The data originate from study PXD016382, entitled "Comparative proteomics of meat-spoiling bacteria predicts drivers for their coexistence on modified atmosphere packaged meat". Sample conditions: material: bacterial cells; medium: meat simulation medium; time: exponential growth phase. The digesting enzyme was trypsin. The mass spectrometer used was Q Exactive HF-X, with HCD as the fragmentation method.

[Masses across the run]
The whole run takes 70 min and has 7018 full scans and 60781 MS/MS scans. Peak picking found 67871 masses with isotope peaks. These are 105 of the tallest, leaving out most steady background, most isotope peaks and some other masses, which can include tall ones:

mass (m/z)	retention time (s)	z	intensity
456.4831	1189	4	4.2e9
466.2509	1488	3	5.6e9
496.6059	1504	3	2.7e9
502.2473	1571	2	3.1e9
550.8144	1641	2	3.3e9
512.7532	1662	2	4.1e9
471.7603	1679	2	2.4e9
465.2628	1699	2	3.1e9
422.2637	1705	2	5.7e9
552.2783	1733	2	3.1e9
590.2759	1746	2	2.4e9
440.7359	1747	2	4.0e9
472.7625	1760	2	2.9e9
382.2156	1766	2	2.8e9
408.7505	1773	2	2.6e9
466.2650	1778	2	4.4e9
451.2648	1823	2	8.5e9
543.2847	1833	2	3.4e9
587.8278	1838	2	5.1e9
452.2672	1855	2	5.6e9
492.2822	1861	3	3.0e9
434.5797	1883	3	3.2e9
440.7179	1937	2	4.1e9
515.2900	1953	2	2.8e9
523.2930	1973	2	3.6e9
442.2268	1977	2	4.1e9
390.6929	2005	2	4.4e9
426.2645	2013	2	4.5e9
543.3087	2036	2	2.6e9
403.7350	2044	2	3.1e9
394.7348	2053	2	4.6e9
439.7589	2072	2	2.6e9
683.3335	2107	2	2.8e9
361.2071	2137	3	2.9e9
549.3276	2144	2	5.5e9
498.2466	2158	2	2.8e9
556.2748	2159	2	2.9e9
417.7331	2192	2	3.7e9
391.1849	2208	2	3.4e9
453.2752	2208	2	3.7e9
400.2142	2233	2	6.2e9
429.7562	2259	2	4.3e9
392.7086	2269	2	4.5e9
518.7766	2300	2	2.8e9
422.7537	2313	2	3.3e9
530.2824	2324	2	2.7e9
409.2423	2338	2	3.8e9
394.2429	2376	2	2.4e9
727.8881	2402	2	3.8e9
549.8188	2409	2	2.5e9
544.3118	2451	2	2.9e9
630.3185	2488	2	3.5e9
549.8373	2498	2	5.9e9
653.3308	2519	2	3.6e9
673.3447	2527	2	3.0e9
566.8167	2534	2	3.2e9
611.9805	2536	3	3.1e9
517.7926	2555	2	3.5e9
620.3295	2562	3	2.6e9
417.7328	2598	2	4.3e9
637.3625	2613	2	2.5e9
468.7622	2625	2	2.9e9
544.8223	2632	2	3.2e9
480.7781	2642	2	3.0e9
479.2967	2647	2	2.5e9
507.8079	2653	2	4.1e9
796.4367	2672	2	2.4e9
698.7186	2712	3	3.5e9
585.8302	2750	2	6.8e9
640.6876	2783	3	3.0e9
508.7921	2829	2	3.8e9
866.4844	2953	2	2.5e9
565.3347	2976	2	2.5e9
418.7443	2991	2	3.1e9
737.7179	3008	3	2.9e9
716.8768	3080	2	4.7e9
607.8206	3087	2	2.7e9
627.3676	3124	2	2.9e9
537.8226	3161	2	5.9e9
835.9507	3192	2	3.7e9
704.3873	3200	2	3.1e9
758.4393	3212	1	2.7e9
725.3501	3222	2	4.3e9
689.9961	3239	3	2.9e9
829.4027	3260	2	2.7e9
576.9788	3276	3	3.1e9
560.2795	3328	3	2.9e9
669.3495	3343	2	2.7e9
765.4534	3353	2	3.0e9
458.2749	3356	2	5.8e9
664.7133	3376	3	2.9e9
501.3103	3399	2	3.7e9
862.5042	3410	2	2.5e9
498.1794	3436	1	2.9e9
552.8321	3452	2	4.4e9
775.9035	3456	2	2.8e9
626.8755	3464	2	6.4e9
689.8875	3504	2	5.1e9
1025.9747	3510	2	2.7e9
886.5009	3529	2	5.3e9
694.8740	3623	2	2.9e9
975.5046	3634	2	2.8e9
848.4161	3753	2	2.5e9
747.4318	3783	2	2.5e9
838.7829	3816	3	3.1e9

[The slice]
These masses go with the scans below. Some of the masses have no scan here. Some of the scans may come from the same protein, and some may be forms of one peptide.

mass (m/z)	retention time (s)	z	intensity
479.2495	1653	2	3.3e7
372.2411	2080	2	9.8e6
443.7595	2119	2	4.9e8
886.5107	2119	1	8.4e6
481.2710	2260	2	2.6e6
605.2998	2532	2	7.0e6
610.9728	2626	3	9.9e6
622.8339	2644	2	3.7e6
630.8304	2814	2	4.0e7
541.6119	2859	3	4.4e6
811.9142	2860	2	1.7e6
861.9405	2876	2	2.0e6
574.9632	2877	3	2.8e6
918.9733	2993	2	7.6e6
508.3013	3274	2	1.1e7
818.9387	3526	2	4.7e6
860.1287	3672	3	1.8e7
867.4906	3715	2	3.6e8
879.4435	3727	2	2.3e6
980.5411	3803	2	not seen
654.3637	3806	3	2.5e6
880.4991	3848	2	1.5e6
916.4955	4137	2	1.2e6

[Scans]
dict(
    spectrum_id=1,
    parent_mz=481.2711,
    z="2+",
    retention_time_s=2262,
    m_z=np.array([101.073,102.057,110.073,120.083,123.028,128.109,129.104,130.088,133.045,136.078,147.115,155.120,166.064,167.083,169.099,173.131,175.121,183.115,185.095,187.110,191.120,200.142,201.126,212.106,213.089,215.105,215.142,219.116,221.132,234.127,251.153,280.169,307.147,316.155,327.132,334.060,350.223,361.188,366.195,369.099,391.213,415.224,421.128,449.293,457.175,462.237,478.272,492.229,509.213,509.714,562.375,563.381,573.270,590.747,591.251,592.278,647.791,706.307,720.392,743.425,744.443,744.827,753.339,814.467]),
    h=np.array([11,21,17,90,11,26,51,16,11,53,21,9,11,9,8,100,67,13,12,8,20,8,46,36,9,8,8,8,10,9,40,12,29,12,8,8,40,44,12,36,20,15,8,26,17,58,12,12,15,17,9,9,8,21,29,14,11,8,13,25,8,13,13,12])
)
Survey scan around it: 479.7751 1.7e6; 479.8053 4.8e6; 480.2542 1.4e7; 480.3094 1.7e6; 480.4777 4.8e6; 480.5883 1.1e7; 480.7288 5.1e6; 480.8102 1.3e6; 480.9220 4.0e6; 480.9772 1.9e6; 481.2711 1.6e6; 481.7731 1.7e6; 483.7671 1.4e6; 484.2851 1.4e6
Marked peaks:
y1 +R	175.121
y6	743.425
y7 +A	814.467
b2 +FA	219.116
a2	191.120
imm. F	120.083
Leading candidate: FANNNLIR
Est. probability: 90%
Not ruled out: none found

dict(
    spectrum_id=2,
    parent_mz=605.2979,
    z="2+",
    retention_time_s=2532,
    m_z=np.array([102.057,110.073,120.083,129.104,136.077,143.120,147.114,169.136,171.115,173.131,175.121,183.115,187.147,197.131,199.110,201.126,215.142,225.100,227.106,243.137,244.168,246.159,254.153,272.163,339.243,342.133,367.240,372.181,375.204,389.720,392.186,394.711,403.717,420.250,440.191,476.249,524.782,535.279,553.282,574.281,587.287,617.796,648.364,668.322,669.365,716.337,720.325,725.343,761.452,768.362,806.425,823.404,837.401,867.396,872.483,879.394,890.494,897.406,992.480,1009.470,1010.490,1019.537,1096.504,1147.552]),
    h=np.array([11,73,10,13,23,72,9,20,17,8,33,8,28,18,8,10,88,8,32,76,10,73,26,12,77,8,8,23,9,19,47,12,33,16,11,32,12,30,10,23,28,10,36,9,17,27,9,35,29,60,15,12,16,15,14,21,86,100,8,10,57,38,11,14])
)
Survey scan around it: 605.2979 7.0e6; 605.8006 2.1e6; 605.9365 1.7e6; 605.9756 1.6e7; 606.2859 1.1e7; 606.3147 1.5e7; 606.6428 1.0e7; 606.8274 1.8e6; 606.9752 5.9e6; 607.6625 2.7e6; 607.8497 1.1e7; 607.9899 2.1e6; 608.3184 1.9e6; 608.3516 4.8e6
Marked peaks:
y1 +R	175.121
y6	720.325
y7 +F	867.396
y9 +AA	1009.470
y10 +S	1096.504
b2 +IS	201.126
b3 +A	272.163
b2-H2O	183.115
b3-H2O	254.153
b6-H2O	587.287
a2	173.131
a3	244.168
imm. E	102.057
imm. F	120.083
Leading candidate: ISAAFDVDESR
Est. probability: 90%
Not ruled out: none found

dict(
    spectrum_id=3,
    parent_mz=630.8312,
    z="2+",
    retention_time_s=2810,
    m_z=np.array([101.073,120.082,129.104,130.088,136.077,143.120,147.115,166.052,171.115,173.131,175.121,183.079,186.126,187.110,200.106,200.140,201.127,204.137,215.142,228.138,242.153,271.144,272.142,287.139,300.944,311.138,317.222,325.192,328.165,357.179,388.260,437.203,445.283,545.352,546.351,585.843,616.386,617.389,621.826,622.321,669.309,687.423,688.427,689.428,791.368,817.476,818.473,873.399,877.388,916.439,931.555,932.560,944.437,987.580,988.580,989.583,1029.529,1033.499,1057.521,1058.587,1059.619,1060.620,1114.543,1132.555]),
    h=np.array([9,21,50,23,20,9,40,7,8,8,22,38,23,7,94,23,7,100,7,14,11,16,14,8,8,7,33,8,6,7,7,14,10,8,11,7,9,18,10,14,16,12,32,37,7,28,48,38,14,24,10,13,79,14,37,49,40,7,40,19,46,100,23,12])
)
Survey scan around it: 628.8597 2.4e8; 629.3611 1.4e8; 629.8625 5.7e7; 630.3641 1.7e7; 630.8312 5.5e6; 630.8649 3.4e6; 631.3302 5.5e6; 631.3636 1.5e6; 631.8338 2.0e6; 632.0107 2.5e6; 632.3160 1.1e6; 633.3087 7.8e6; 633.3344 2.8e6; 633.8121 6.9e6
Marked peaks:
y1 +K	147.115
y2 +G	204.137
y3 +L	317.222
y4 +A	388.260
y5 +G	445.283
b2 +RD	272.142
b5 +FSY	669.309
b7 +FG	873.399
b7^2	437.203
b8 +A	944.437
b9 +L	1057.521
b10 +G	1114.543
y1-H2O	129.104
y1-NH3	130.088
y2-H2O	186.126
y2-NH3	187.110
a8	916.439
a9	1029.529
parent-H2O^2	621.826
parent-NH3^2	622.321
GAL internal	242.153
imm. F	120.082
imm. Y	136.077
Leading candidate: RDFSYFGALGK
Est. probability: 99%
Not ruled out: none found

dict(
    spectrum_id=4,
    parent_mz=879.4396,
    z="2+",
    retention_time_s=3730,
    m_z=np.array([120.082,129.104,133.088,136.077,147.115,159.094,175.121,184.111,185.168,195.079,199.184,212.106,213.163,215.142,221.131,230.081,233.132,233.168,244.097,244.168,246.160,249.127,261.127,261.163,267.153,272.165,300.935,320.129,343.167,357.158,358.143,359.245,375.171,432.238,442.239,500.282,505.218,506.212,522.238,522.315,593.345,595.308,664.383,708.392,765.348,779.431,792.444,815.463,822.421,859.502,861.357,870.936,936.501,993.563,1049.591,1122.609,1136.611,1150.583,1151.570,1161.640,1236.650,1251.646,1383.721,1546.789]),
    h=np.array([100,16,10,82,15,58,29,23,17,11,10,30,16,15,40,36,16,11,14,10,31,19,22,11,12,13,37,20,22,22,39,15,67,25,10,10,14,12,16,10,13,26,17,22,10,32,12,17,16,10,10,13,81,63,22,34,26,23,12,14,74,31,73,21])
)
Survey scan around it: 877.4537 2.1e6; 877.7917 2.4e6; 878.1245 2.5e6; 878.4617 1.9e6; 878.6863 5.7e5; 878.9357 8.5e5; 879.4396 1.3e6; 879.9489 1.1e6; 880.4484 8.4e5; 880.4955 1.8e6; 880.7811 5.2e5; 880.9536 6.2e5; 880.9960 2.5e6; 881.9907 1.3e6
Marked peaks:
y1 +R	175.121
y2 +A	246.160
y3 +W	432.238
y4 +Y	595.308
y5 +L	708.392
y6 +A	779.431
y8 +LT	993.563
y9 +E	1122.609
y10 +N	1236.650
y11 +F	1383.721
y12 +Y	1546.789
y13^2 +P	822.421
b2 +NP	212.106
b3 +Y	375.171
b4 +F	522.238
b2-NH3	195.079
b3-H2O	357.158
b3-NH3	358.143
b4-NH3	505.218
a2	184.111
parent-NH3^2	870.936
LT internal	215.142
PY-CO internal	233.132
NE internal	244.097
PY internal	261.127
imm. F	120.082
imm. Y	136.077
imm. W	159.094
Leading candidate: NPYFNELTALYWAR
Est. probability: 90%
Not ruled out: none found
Likely co-fragmented peptide: DGFWDSLGSQAAYIAR (2+), giving b3 320.129, y3 359.245, b4 506.212, y5 593.345, y6 664.383, y7 792.444, y9 936.501, y10 1049.591, y12 1251.646

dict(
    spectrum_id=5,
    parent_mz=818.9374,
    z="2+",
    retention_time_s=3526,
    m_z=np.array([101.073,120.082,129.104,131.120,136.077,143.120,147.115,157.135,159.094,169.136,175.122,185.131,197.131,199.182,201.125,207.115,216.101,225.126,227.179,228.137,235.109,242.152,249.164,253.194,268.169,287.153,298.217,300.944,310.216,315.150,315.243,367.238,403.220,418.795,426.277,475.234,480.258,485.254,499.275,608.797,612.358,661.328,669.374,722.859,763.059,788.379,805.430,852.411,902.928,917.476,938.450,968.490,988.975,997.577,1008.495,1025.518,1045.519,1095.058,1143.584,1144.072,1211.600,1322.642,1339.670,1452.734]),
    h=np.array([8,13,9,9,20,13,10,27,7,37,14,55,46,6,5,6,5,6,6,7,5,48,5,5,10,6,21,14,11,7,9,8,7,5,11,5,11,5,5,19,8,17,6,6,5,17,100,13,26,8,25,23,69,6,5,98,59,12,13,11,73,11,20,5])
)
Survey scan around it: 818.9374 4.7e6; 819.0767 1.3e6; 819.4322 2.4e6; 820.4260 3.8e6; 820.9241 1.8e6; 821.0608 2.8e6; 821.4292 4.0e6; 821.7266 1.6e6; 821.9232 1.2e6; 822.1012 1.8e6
Marked peaks:
y1 +R	175.122
y4 +SAF	480.258
y7 +PVE	805.430
y7^2	403.220
y8 +Y	968.490
y9 +G	1025.518
y10 +W	1211.600
y11 +Q	1339.670
y12 +I	1452.734
b2 +AI	185.131
b3 +I	298.217
b4 +Q	426.277
b5 +W	612.358
b6 +G	669.374
y9-NH3	1008.495
y11-NH3	1322.642
y11-H2O^2	661.328
a2	157.135
PV-CO internal	169.136
PV internal	197.131
II-CO internal	199.182
II internal	227.179
IQ internal	242.152
QW-CO internal	287.153
QW internal	315.150
IQWG internal	485.254
imm. Q	101.073
imm. F	120.082
imm. Y	136.077
imm. W	159.094
Leading candidate: AIIQWGYPVESAFR
Est. probability: 99%
Not ruled out: none found

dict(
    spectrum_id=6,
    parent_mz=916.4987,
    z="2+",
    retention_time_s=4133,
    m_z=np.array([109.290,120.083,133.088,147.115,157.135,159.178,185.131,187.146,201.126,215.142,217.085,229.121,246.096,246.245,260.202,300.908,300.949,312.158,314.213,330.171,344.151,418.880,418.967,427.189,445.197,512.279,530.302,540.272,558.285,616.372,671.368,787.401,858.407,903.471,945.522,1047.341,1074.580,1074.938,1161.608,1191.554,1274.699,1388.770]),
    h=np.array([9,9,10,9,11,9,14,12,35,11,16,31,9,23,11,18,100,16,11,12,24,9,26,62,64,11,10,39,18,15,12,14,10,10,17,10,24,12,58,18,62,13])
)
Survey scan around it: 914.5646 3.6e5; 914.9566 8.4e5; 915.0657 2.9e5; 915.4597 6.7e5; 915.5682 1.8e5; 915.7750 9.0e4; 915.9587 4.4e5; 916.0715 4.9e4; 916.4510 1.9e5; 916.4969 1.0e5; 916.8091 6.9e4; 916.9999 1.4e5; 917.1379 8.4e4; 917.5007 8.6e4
Marked peaks:
y1 +K	147.115
y2 +L	260.202
y5 +QDL	616.372
y8 +TDI	945.522
y9 +E	1074.580
y10 +S	1161.608
y11 +L	1274.699
b2 +DL	229.121
b3 +D	344.151
b4 +T	445.197
b5 +I	558.285
b6 +L	671.368
b4-H2O	427.189
b5-H2O	540.272
a2	201.126
TI-CO internal	187.146
TI internal	215.142
DT internal	217.085
LDT-H2O internal	312.158
ILS internal	314.213
LDT internal	330.171
Leading candidate: DLDTILSETDIQDLLK
Est. probability: 90%
Not ruled out: none found

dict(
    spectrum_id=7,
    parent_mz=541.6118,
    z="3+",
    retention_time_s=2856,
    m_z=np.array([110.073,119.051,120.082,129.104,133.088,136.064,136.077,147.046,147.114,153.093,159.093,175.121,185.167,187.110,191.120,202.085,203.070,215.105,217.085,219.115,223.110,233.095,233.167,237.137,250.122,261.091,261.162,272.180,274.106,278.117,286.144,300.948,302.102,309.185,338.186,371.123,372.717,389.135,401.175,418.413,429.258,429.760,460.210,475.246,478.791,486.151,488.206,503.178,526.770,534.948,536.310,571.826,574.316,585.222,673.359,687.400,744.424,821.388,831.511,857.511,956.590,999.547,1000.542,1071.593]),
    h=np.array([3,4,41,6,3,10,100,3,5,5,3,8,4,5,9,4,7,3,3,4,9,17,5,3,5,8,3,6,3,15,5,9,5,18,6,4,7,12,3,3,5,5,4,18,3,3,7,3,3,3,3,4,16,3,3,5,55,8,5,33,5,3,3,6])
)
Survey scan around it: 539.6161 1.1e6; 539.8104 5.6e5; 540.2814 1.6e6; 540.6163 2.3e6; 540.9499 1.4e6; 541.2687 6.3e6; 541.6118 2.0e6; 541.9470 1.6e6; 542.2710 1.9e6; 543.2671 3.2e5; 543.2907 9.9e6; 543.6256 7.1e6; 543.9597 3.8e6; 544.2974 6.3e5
Marked peaks:
y1 +R	175.121
y2 +Y	338.186
y3 +H	475.246
y4 +V	574.316
y5 +L	687.400
y6 +G	744.424
y6^2	372.717
y7 +I	857.511
y7^2	429.258
y8^2 +V	478.791
y9^2 +D	536.310
y10^2 +A	571.826
b2 +YN	278.117
b2-NH3	261.091
a2	250.122
DV-CO internal	187.110
NS internal	202.085
SD internal	203.070
DV internal	215.105
VH internal	237.137
SDA internal	274.106
ADV internal	286.144
DAD internal	302.102
SDAD internal	389.135
imm. H	110.073
imm. Y	136.077
y7^2 isotope	429.760
Leading candidate: YNSDADVIGLVHYR at M+1
Est. probability: 99%
Not ruled out: none found

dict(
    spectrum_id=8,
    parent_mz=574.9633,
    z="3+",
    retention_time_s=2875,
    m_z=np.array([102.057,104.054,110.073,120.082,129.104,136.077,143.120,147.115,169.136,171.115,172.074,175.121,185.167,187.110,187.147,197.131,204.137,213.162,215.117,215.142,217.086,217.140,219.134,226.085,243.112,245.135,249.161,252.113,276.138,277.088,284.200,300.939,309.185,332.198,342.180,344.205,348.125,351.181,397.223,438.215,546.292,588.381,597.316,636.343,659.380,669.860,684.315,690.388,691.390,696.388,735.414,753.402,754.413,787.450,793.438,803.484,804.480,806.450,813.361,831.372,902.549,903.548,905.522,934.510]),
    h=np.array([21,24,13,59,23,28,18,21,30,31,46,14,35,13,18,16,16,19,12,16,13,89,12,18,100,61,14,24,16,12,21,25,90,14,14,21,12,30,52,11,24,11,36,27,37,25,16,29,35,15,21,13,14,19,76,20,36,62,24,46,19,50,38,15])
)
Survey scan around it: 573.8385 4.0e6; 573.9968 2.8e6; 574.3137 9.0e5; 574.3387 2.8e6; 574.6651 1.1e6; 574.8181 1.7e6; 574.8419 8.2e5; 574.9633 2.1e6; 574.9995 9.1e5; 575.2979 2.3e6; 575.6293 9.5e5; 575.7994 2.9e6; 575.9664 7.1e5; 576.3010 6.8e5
Marked peaks:
y1 +K	147.115
y5	597.316
y6 +V	696.388
y7 +P	793.438
y7^2	397.223
b2 +NH	252.113
b3 +V	351.181
b4 +S	438.215
b7 +YTE	831.372
y1-H2O	129.104
b6-H2O	684.315
b7-H2O	813.361
imm. E	102.057
imm. M	104.054
imm. H	110.073
imm. F	120.082
imm. Y	136.077
Leading candidate: NHVSYTEVPVTFMAK
Est. probability: 99%
Not ruled out: none found
Likely co-fragmented peptide: NGAVAVFNLDK (2+), giving b2 172.074, b3 243.112, b4 342.180, y5 636.343, y6 735.414, y7 806.450, y8 905.522

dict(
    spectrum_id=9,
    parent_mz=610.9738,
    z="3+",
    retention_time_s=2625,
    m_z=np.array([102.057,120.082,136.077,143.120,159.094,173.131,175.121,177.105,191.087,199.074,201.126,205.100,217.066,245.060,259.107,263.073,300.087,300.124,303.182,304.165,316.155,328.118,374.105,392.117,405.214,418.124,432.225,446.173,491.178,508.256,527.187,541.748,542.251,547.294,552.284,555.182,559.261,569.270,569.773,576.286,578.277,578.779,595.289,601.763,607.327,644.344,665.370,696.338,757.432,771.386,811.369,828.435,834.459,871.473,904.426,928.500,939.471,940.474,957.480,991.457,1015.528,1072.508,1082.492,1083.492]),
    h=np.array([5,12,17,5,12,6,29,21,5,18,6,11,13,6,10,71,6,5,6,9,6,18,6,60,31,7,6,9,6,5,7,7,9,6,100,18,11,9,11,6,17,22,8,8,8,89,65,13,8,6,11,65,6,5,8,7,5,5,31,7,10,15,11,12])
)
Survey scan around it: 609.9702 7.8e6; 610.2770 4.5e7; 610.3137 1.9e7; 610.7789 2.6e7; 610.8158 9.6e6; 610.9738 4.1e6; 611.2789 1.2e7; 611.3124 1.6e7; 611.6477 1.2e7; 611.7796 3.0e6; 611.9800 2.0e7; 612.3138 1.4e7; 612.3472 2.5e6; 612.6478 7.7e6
Marked peaks:
y1 +R	175.121
y2 +Q	303.182
y3 +E	432.225
y4 +Y	595.289
y5 +T	696.338
y6 +D	811.369
b4	508.256
b5 +V	607.327
b5^2	304.165
b7 +IN	834.459
imm. E	102.057
imm. Y	136.077
imm. W	159.094
Leading candidate: IQHEVINWDTYEQR
Est. probability: 90%
Not ruled out: none found
Likely co-fragmented peptide: M[Oxidation]DEYIFTER (2+), giving b2 263.073, b3 392.117, y3 405.214, y4 552.284, b4 555.182, y5 665.370, y6 828.435, y7 957.480, y8 1072.508

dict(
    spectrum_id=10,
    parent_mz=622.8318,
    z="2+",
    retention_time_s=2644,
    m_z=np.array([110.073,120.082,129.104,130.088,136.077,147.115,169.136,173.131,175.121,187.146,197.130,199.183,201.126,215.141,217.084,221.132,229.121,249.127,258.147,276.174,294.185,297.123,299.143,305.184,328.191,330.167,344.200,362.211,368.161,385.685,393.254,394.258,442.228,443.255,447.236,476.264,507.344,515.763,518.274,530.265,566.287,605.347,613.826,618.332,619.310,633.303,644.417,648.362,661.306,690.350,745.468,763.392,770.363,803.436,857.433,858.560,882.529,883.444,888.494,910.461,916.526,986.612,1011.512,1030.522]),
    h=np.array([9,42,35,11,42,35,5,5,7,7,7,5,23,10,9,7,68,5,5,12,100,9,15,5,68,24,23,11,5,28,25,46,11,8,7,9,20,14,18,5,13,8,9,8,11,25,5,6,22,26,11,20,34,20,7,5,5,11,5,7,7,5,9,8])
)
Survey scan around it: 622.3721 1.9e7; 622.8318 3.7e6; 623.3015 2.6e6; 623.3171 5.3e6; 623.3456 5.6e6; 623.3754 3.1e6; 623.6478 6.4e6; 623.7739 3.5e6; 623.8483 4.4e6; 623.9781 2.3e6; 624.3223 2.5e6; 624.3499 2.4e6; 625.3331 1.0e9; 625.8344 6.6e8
Marked peaks:
y1 +R	175.121
y4 +GTN	447.236
y5 +A	518.274
y6 +D	633.303
y7 +H	770.363
y7^2	385.685
y8 +L	883.444
y8^2	442.228
y9 +F	1030.522
y9^2	515.763
y10^2 +T	566.287
b2 +LT	215.141
b3 +F	362.211
b2-H2O	197.130
b3-H2O	344.200
a2	187.146
parent-H2O^2	613.826
imm. H	110.073
imm. F	120.082
Leading candidate: LTFLHDAGTNR
Est. probability: 99%
Not ruled out: none found

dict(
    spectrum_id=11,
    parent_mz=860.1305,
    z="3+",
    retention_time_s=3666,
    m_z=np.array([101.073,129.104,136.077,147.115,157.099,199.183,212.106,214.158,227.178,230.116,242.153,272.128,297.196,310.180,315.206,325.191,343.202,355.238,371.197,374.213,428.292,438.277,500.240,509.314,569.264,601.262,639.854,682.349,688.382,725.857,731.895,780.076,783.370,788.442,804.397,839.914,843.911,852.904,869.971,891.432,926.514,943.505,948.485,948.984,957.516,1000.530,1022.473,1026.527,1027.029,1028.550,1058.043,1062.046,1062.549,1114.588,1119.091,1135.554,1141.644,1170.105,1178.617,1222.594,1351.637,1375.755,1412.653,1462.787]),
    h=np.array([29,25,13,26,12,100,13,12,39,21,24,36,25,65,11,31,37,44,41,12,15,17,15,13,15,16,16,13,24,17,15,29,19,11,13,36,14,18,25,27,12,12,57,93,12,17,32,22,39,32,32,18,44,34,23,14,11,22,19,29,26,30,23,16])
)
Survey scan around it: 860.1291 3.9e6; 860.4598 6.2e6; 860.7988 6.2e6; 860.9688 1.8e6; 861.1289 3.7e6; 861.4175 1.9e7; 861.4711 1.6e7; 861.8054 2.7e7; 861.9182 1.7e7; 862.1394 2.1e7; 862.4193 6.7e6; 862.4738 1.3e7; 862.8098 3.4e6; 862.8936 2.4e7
Marked peaks:
y16^2	948.485
y18^2 +GV	1026.527
y19^2 +A	1062.046
b3 +AGT	230.116
b4 +I	343.202
b3-H2O	212.106
b4-H2O	325.191
b5-H2O	438.277
b6-H2O	509.314
a2	101.073
a4	315.206
imm. Y	136.077
y16^2 isotope	948.984
y18^2 isotope	1027.029
Leading candidate: AGTILAGVPIYAMTDLKEQMTAQR
Est. probability: 90%
Not ruled out: none found

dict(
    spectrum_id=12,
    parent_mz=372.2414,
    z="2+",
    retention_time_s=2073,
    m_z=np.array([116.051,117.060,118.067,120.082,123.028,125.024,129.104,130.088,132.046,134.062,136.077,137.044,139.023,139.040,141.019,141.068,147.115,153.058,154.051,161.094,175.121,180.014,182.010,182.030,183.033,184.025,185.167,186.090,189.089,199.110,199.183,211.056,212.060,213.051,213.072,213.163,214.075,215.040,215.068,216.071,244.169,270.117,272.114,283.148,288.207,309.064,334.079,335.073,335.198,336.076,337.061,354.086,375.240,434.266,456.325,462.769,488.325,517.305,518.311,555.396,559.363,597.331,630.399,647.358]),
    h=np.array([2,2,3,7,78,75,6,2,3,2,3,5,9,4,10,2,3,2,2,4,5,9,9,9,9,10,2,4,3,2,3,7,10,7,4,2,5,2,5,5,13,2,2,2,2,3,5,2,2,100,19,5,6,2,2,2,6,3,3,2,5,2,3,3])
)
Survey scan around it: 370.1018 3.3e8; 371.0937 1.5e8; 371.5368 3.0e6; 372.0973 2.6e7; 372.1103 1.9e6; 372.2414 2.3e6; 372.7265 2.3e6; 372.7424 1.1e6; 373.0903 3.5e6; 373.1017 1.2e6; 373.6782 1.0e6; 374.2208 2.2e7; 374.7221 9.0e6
Marked peaks:
y1 +K	147.115
y2 +P	244.169
y4 +LV	456.325
y5 +V	555.396
b2 +TS	189.089
y1-H2O	129.104
y1-NH3	130.088
a2	161.094
Leading candidate: TSVLVPK
Est. probability: 90%
Not ruled out: none found
Likely co-fragmented peptide: GGAALSIR (2+), giving y1 175.121, b3 186.090, y2 288.207, y3 375.240, y4 488.325, y5 559.363, y6 630.399

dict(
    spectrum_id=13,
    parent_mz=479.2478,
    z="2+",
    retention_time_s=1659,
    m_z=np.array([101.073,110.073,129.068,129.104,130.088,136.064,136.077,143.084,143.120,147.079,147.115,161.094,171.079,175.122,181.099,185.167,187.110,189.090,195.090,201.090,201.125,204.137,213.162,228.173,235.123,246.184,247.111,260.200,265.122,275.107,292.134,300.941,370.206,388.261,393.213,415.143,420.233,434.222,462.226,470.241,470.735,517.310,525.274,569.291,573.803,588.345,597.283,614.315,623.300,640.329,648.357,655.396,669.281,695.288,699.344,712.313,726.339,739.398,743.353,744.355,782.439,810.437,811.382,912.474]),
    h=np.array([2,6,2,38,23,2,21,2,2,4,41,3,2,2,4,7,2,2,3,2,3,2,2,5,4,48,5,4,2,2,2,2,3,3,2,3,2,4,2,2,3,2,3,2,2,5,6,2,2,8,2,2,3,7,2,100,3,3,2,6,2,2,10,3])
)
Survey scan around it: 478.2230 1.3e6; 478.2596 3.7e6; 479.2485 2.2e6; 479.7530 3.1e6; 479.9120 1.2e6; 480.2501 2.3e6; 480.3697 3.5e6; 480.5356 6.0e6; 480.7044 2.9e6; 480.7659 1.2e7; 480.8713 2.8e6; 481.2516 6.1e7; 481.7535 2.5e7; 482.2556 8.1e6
Marked peaks:
y1 +K	147.115
y2 +V	246.184
b4	434.222
b5 +Y	597.283
b6 +D	712.313
b7 +V	811.382
y1-H2O	129.104
y1-NH3	130.088
y2-H2O	228.173
b6-NH3	695.288
a5	569.291
parent-H2O^2	470.241
parent-NH3^2	470.735
imm. Y	136.077
Leading candidate: RGYGYDVK
Est. probability: 99%
Not ruled out: none found

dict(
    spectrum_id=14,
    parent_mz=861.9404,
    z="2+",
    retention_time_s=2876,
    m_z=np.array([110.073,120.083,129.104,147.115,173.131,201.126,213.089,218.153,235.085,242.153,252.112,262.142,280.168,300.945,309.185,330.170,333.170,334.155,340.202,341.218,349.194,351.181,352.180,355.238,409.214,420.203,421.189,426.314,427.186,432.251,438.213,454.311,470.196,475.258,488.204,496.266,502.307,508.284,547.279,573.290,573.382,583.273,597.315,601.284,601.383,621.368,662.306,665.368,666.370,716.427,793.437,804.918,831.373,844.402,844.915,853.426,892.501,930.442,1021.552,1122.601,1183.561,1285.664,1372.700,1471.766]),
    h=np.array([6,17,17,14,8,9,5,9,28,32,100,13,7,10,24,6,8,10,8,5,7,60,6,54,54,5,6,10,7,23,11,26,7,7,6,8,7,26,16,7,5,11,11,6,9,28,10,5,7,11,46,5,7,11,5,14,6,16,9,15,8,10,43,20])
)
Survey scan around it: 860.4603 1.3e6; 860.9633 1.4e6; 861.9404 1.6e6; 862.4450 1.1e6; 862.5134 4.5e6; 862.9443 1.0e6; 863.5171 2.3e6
The same neutral mass as scan 8, in a different charge state and at about the same time. The peaks in common include scan 8's b2, b3, b4, b7, y1, y5 and y7.
Marked peaks:
y1 +K	147.115
y2 +A	218.153
y3 +M	349.194
y4 +F	496.266
y5 +T	597.315
y7 +PV	793.437
y8 +V	892.501
y9 +E	1021.552
y10 +T	1122.601
y11 +Y	1285.664
y12 +S	1372.700
y13 +V	1471.766
y14^2 +H	804.918
b2 +NH	252.112
b3 +V	351.181
b4 +S	438.213
b5 +Y	601.284
b7 +TE	831.373
b8 +V	930.442
y1-H2O	129.104
y2-NH3	201.126
b2-NH3	235.085
b3-H2O	333.170
b3-NH3	334.155
b4-H2O	420.203
b4-NH3	421.189
b5-H2O	583.273
parent-NH3^2	853.426
TEV internal	330.170
imm. H	110.073
imm. F	120.083
Leading candidate: NHVSYTEVPVTFMAK
Est. probability: 99%
Not ruled out: none found

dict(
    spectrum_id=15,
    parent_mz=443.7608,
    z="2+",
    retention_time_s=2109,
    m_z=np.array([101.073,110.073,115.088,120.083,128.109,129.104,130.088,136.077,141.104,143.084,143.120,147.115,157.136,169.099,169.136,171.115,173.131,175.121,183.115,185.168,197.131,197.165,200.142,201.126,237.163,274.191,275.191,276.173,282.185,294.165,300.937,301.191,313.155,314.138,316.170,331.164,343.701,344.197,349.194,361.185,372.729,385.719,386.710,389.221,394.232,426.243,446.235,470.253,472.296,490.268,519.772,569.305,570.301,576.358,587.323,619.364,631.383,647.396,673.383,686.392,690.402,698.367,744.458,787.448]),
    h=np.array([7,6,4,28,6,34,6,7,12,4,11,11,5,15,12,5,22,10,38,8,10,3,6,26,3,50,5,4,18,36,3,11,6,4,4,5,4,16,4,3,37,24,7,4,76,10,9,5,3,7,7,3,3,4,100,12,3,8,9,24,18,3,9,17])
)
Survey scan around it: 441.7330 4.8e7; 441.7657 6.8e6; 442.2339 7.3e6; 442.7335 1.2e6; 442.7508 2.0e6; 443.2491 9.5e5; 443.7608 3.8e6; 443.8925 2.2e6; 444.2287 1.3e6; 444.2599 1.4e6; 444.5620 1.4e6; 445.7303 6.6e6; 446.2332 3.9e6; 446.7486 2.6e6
Marked peaks:
y1 +R	175.121
y2 +V	274.191
y3 +D	389.221
y4 +T	490.268
y5 +P	587.323
y5^2	294.165
y6 +V	686.392
y6^2	343.701
y7 +T	787.448
b2 +VT	201.126
y5-NH3	570.301
b2-H2O	183.115
b3-H2O	282.185
a2	173.131
PTD internal	314.138
Leading candidate: VTVPTDVR
Est. probability: 99%
Not ruled out: none found

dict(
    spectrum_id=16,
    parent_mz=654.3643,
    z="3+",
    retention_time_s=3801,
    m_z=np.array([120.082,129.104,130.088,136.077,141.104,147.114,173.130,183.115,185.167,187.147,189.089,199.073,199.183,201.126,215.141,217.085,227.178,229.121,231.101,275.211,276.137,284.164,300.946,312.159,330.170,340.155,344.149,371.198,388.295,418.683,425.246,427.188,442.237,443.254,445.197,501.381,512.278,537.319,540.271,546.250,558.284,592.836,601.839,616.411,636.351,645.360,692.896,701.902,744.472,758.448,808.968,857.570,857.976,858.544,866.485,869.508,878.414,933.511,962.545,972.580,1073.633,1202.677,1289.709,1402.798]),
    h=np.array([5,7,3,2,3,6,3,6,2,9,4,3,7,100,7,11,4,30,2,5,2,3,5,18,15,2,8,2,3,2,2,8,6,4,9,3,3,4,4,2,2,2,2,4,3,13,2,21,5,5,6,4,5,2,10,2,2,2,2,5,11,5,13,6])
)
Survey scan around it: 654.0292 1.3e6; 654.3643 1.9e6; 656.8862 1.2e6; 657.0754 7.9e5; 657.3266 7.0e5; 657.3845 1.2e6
Marked peaks:
y1 +K	147.114
y2 +K	275.211
y3 +L	388.295
y4 +L	501.381
y5 +D	616.411
y6 +Q	744.472
y8 +DI	972.580
y9 +T	1073.633
y9^2	537.319
y10 +E	1202.677
y10^2	601.839
y11 +S	1289.709
y11^2	645.360
y12 +L	1402.798
y12^2	701.902
y13^2 +I	758.448
y14^2 +T	808.968
y15^2 +D	866.485
b2 +DL	229.121
b3 +D	344.149
b4 +T	445.197
b5 +I	558.284
y1-H2O	129.104
y1-NH3	130.088
y10-H2O^2	592.836
y11-H2O^2	636.351
y12-H2O^2	692.896
y15-NH3^2	857.976
b4-H2O	427.188
b5-H2O	540.271
a2	201.126
TI-CO internal	187.147
DT-CO internal	189.089
DT-H2O internal	199.073
IL-CO internal	199.183
TI internal	215.141
DT internal	217.085
IL internal	227.178
ET internal	231.101
LDT-H2O internal	312.159
LDT internal	330.170
LDTI internal	443.254
Leading candidate: DLDTILSETDIQDLLKK at M+1
Est. probability: 99%
Not ruled out: none found

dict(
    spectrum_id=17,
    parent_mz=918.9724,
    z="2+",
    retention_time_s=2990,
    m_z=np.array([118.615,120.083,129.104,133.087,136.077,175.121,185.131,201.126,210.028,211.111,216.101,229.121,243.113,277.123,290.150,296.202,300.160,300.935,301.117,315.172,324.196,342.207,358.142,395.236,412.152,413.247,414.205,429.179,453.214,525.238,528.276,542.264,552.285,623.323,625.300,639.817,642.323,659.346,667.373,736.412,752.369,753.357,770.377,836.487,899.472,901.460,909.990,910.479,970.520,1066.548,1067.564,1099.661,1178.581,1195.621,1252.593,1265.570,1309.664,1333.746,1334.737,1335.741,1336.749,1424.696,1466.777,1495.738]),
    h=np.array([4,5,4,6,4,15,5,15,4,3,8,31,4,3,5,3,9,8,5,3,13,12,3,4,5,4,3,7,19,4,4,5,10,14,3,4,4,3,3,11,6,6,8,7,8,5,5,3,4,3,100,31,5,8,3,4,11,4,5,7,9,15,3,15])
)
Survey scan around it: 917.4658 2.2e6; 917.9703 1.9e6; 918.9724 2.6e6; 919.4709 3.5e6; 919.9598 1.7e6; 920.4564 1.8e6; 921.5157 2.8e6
Marked peaks:
y1 +R	175.121
y2 +D	290.150
y3 +Y	453.214
y4 +V	552.285
y5 +A	623.323
y6 +L	736.412
y7 +Y	899.472
y8 +A	970.520
y9 +P	1067.564
y10 +Q	1195.621
y11 +N	1309.664
y12 +D	1424.696
y13 +A	1495.738
b2 +EV	229.121
b3 +I	342.207
b4 +A	413.247
b5 +D	528.276
b6 +N	642.323
b7 +Q	770.377
b2-H2O	211.111
b3-H2O	324.196
b4-H2O	395.236
b7-H2O	752.369
b7-NH3	753.357
a2	201.126
IA internal	185.131
NQ internal	243.113
IAD internal	300.160
ADN internal	301.117
DNQ internal	358.142
IADN internal	414.205
ADNQ internal	429.179
imm. Y	136.077
Leading candidate: EVIADNQPAYLAVYDR
Est. probability: 99%
Not ruled out: none found

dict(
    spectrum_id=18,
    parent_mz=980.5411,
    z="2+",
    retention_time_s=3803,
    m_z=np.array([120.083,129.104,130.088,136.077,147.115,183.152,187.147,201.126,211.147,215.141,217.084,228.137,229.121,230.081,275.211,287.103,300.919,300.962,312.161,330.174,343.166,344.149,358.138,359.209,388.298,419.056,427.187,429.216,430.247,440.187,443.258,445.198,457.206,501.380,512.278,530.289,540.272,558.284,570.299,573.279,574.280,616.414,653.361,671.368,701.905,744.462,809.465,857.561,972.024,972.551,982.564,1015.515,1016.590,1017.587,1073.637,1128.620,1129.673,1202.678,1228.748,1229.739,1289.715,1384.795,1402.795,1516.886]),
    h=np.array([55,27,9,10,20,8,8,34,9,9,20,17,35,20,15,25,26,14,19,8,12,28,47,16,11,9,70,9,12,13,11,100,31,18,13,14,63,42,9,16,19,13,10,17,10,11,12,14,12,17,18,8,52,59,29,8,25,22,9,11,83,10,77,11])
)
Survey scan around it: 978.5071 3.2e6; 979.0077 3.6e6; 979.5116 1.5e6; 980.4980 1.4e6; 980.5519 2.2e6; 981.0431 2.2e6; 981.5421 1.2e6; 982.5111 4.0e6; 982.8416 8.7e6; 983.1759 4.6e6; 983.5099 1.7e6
Against scan 6, this peptide measures about 128.08 Da heavier. Shared peaks include scan 6's b2, b3, b4, b5, b6 and y1. Shifted by that mass: that scan's y5 to 744.462 (y6 here), y9 to 1202.678 (y10 here), y10 to 1289.715 (y11 here), y11 to 1402.795 (y12 here).
Marked peaks:
y1 +K	147.115
y2 +K	275.211
y3 +L	388.298
y4 +L	501.380
y5 +D	616.414
y6 +Q	744.462
y7 +I	857.561
y9 +TD	1073.637
y10 +E	1202.678
y11 +S	1289.715
y12 +L	1402.795
y12^2	701.905
b2 +DL	229.121
b3 +D	344.149
b4 +T	445.198
b5 +I	558.284
b6 +L	671.368
y1-H2O	129.104
y1-NH3	130.088
y12-H2O	1384.795
b4-H2O	427.187
b5-H2O	540.272
b6-H2O	653.361
a2	201.126
a5	530.289
parent-NH3^2	972.024
TI-CO internal	187.147
TI internal	215.141
DT internal	217.084
LDTI internal	443.258
Leading candidate: DLDTILSETDIQDLLKK
Est. probability: 99%
Not ruled out: none found

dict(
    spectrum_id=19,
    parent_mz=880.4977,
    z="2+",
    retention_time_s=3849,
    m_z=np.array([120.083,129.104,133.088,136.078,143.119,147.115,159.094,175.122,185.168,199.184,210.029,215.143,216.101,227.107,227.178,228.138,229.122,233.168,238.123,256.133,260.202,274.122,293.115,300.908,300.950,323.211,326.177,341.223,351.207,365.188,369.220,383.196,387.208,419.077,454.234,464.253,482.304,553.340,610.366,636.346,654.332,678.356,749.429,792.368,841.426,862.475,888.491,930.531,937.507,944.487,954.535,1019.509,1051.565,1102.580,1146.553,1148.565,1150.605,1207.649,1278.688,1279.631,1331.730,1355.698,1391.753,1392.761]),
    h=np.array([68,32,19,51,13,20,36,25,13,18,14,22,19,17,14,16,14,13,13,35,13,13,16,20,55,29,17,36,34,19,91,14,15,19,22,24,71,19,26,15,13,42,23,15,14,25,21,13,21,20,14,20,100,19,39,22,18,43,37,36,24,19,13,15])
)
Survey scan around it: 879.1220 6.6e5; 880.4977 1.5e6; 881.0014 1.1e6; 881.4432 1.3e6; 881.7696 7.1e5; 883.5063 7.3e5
Marked peaks:
y1 +K	147.115
y2 +L	260.202
y6	678.356
y7 +Y	841.426
y9 +PI	1051.565
y11 +GV	1207.649
y12 +A	1278.688
y13 +L	1391.753
b3 +[Delta:H(2)C(2)]-AGT	256.133
b4 +I	369.220
b5 +L	482.304
b6 +A	553.340
b7 +G	610.366
y1-H2O	129.104
b3-H2O	238.123
b4-H2O	351.207
a3	228.138
a4	341.223
imm. Y	136.078
y13 isotope	1392.761
Leading candidate: [Delta:H(2)C(2)]-AGTILAGVPIYAMTDLK
Est. probability: 85%
Not ruled out: none found

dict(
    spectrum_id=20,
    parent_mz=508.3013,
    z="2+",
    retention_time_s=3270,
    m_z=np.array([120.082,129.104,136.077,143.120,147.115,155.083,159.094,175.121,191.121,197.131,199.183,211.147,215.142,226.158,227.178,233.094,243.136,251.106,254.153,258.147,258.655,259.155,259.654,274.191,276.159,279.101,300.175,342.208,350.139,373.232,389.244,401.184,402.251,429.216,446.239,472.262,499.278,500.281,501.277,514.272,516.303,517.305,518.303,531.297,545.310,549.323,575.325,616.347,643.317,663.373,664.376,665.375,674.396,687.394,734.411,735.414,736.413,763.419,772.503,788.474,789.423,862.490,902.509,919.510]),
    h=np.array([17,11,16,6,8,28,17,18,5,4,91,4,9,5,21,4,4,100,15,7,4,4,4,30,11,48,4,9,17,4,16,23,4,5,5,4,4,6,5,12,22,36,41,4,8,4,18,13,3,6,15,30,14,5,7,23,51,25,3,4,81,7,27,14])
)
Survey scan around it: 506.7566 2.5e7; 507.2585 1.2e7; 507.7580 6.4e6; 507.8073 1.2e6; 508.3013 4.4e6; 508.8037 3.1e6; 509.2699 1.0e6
Marked peaks:
y1 +K	147.115
y2 +E	276.159
y3 +L	389.244
y4 +W	575.325
y5 +V	674.396
y6 +D	789.423
y7 +L	902.509
b2 +LL	227.178
b3 +D	342.208
y1-H2O	129.104
y2-H2O	258.147
a2	199.183
DVW internal	401.184
WLE internal	429.216
LDVW internal	514.272
imm. W	159.094
Leading candidate: LLDVWLEK
Est. probability: 99%
Not ruled out: none found
Likely co-fragmented peptide: DYAFPLMR (2+), giving y1 175.121, b2 279.101, b3 350.139, y4 516.303, y5 663.373, y6 734.411

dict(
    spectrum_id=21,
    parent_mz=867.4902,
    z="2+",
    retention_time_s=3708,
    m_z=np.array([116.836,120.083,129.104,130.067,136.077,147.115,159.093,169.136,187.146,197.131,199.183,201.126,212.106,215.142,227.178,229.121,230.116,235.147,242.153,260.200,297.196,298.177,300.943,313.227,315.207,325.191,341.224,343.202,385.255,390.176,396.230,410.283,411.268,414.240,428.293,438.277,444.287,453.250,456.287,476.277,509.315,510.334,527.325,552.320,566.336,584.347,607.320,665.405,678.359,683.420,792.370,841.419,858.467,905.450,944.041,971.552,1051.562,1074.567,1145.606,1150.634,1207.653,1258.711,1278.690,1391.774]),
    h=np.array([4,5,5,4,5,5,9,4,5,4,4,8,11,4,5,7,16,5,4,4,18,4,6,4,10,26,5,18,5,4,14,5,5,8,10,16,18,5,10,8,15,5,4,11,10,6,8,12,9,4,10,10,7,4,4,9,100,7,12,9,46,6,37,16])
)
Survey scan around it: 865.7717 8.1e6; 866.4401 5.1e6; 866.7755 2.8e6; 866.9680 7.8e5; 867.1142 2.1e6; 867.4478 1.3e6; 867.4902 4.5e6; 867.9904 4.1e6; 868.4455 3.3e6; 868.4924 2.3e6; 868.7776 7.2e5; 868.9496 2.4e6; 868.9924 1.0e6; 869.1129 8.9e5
Relative to scan 19, this peptide measures about 26.02 Da lighter. Recurring here: that scan's y1, y2, y6, y7, y9, y11, y12 and y13. Moved by the same mass: scan 19's b3 to 230.116, b4 to 343.202, b5 to 456.287, b6 to 527.325, b7 to 584.347.
Marked peaks:
y1 +K	147.115
y2 +L	260.200
y4 +TD	476.277
y5 +M	607.320
y6 +A	678.359
y7 +Y	841.419
y9 +PI	1051.562
y10 +V	1150.634
y11 +G	1207.653
y12 +A	1278.690
y13 +L	1391.774
b3 +AGT	230.116
b4 +I	343.202
b5 +L	456.287
b6 +A	527.325
b7 +G	584.347
b8 +V	683.420
b13	1258.711
y1-H2O	129.104
b3-H2O	212.106
b4-H2O	325.191
b5-H2O	438.277
b6-H2O	509.315
b7-H2O	566.336
b8-H2O	665.405
a4	315.207
a5	428.293
VP-CO internal	169.136
TI-CO internal	187.146
VP internal	197.131
IL-CO internal	199.183
DL-CO internal	201.126
TI internal	215.142
IL internal	227.178
DL internal	229.121
LAG internal	242.153
LAGV internal	341.224
imm. Y	136.077
Leading candidate: AGTILAGVPIYAMTDLK
Est. probability: 99%
Not ruled out: none found

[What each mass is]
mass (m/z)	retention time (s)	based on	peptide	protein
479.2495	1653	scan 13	RGYGYDVK	rex
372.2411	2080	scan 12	TSVLVPK	DUF4422 domain-containing protein (A0AB35FXT1)
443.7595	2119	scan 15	VTVPTDVR	rex
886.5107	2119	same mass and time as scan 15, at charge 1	VTVPTDVR	rex
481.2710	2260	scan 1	FANNNLIR	a variant or close relative of AraC family transcriptional regulator (A0AB35G1Y4)
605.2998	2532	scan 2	ISAAFDVDESR	rex
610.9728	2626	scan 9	IQHEVINWDTYEQR	DUF4422 domain-containing protein (A0AB35FXT1)
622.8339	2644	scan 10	LTFLHDAGTNR	rex
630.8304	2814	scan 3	RDFSYFGALGK	rex
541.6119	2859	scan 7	YNSDADVIGLVHYR at M+1	DUF4422 domain-containing protein (A0AB35FXT1)
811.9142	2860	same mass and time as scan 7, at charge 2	YNSDADVIGLVHYR at M+1	DUF4422 domain-containing protein (A0AB35FXT1)
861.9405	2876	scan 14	NHVSYTEVPVTFMAK	DUF4422 domain-containing protein (A0AB35FXT1)
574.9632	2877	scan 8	NHVSYTEVPVTFMAK	DUF4422 domain-containing protein (A0AB35FXT1)
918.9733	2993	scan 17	EVIADNQPAYLAVYDR	DUF4422 domain-containing protein (A0AB35FXT1)
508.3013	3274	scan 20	LLDVWLEK	DUF4422 domain-containing protein (A0AB35FXT1)
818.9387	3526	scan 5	AIIQWGYPVESAFR	AraC family transcriptional regulator (A0AB35G1Y4)
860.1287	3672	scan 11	AGTILAGVPIYAMTDLKEQMTAQR	rex
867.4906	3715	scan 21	AGTILAGVPIYAMTDLK	rex
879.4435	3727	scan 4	NPYFNELTALYWAR	DUF4422 domain-containing protein (A0AB35FXT1)
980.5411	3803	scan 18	DLDTILSETDIQDLLKK	DUF4422 domain-containing protein (A0AB35FXT1)
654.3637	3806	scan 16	DLDTILSETDIQDLLKK at M+1	DUF4422 domain-containing protein (A0AB35FXT1)
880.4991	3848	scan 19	[Delta:H(2)C(2)]-AGTILAGVPIYAMTDLK	rex
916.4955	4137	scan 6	DLDTILSETDIQDLLK	DUF4422 domain-containing protein (A0AB35FXT1)

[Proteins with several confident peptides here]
- Scans 1 and 5: 2 peptides of AraC family transcriptional regulator (KII88_09675, A0AB35G1Y4) or of its close relatives.
- Scans 2, 3, 10, 11, 13, 15, 19 and 21: 7 peptides of Redox-sensing transcriptional repressor Rex (rex, A0AB35G1J7). These scans cover residues 22-32, 51-69, 112-146 and 182-189 of its 216 residues.
- Scans 4, 6, 7, 8, 9, 12, 14, 16, 17, 18 and 20: 9 peptides of DUF4422 domain-containing protein (KII88_01085, A0AB35FXT1). These scans cover residues 54-81, 91-114, 141-156, 194-207 and 216-238 of its 258 residues.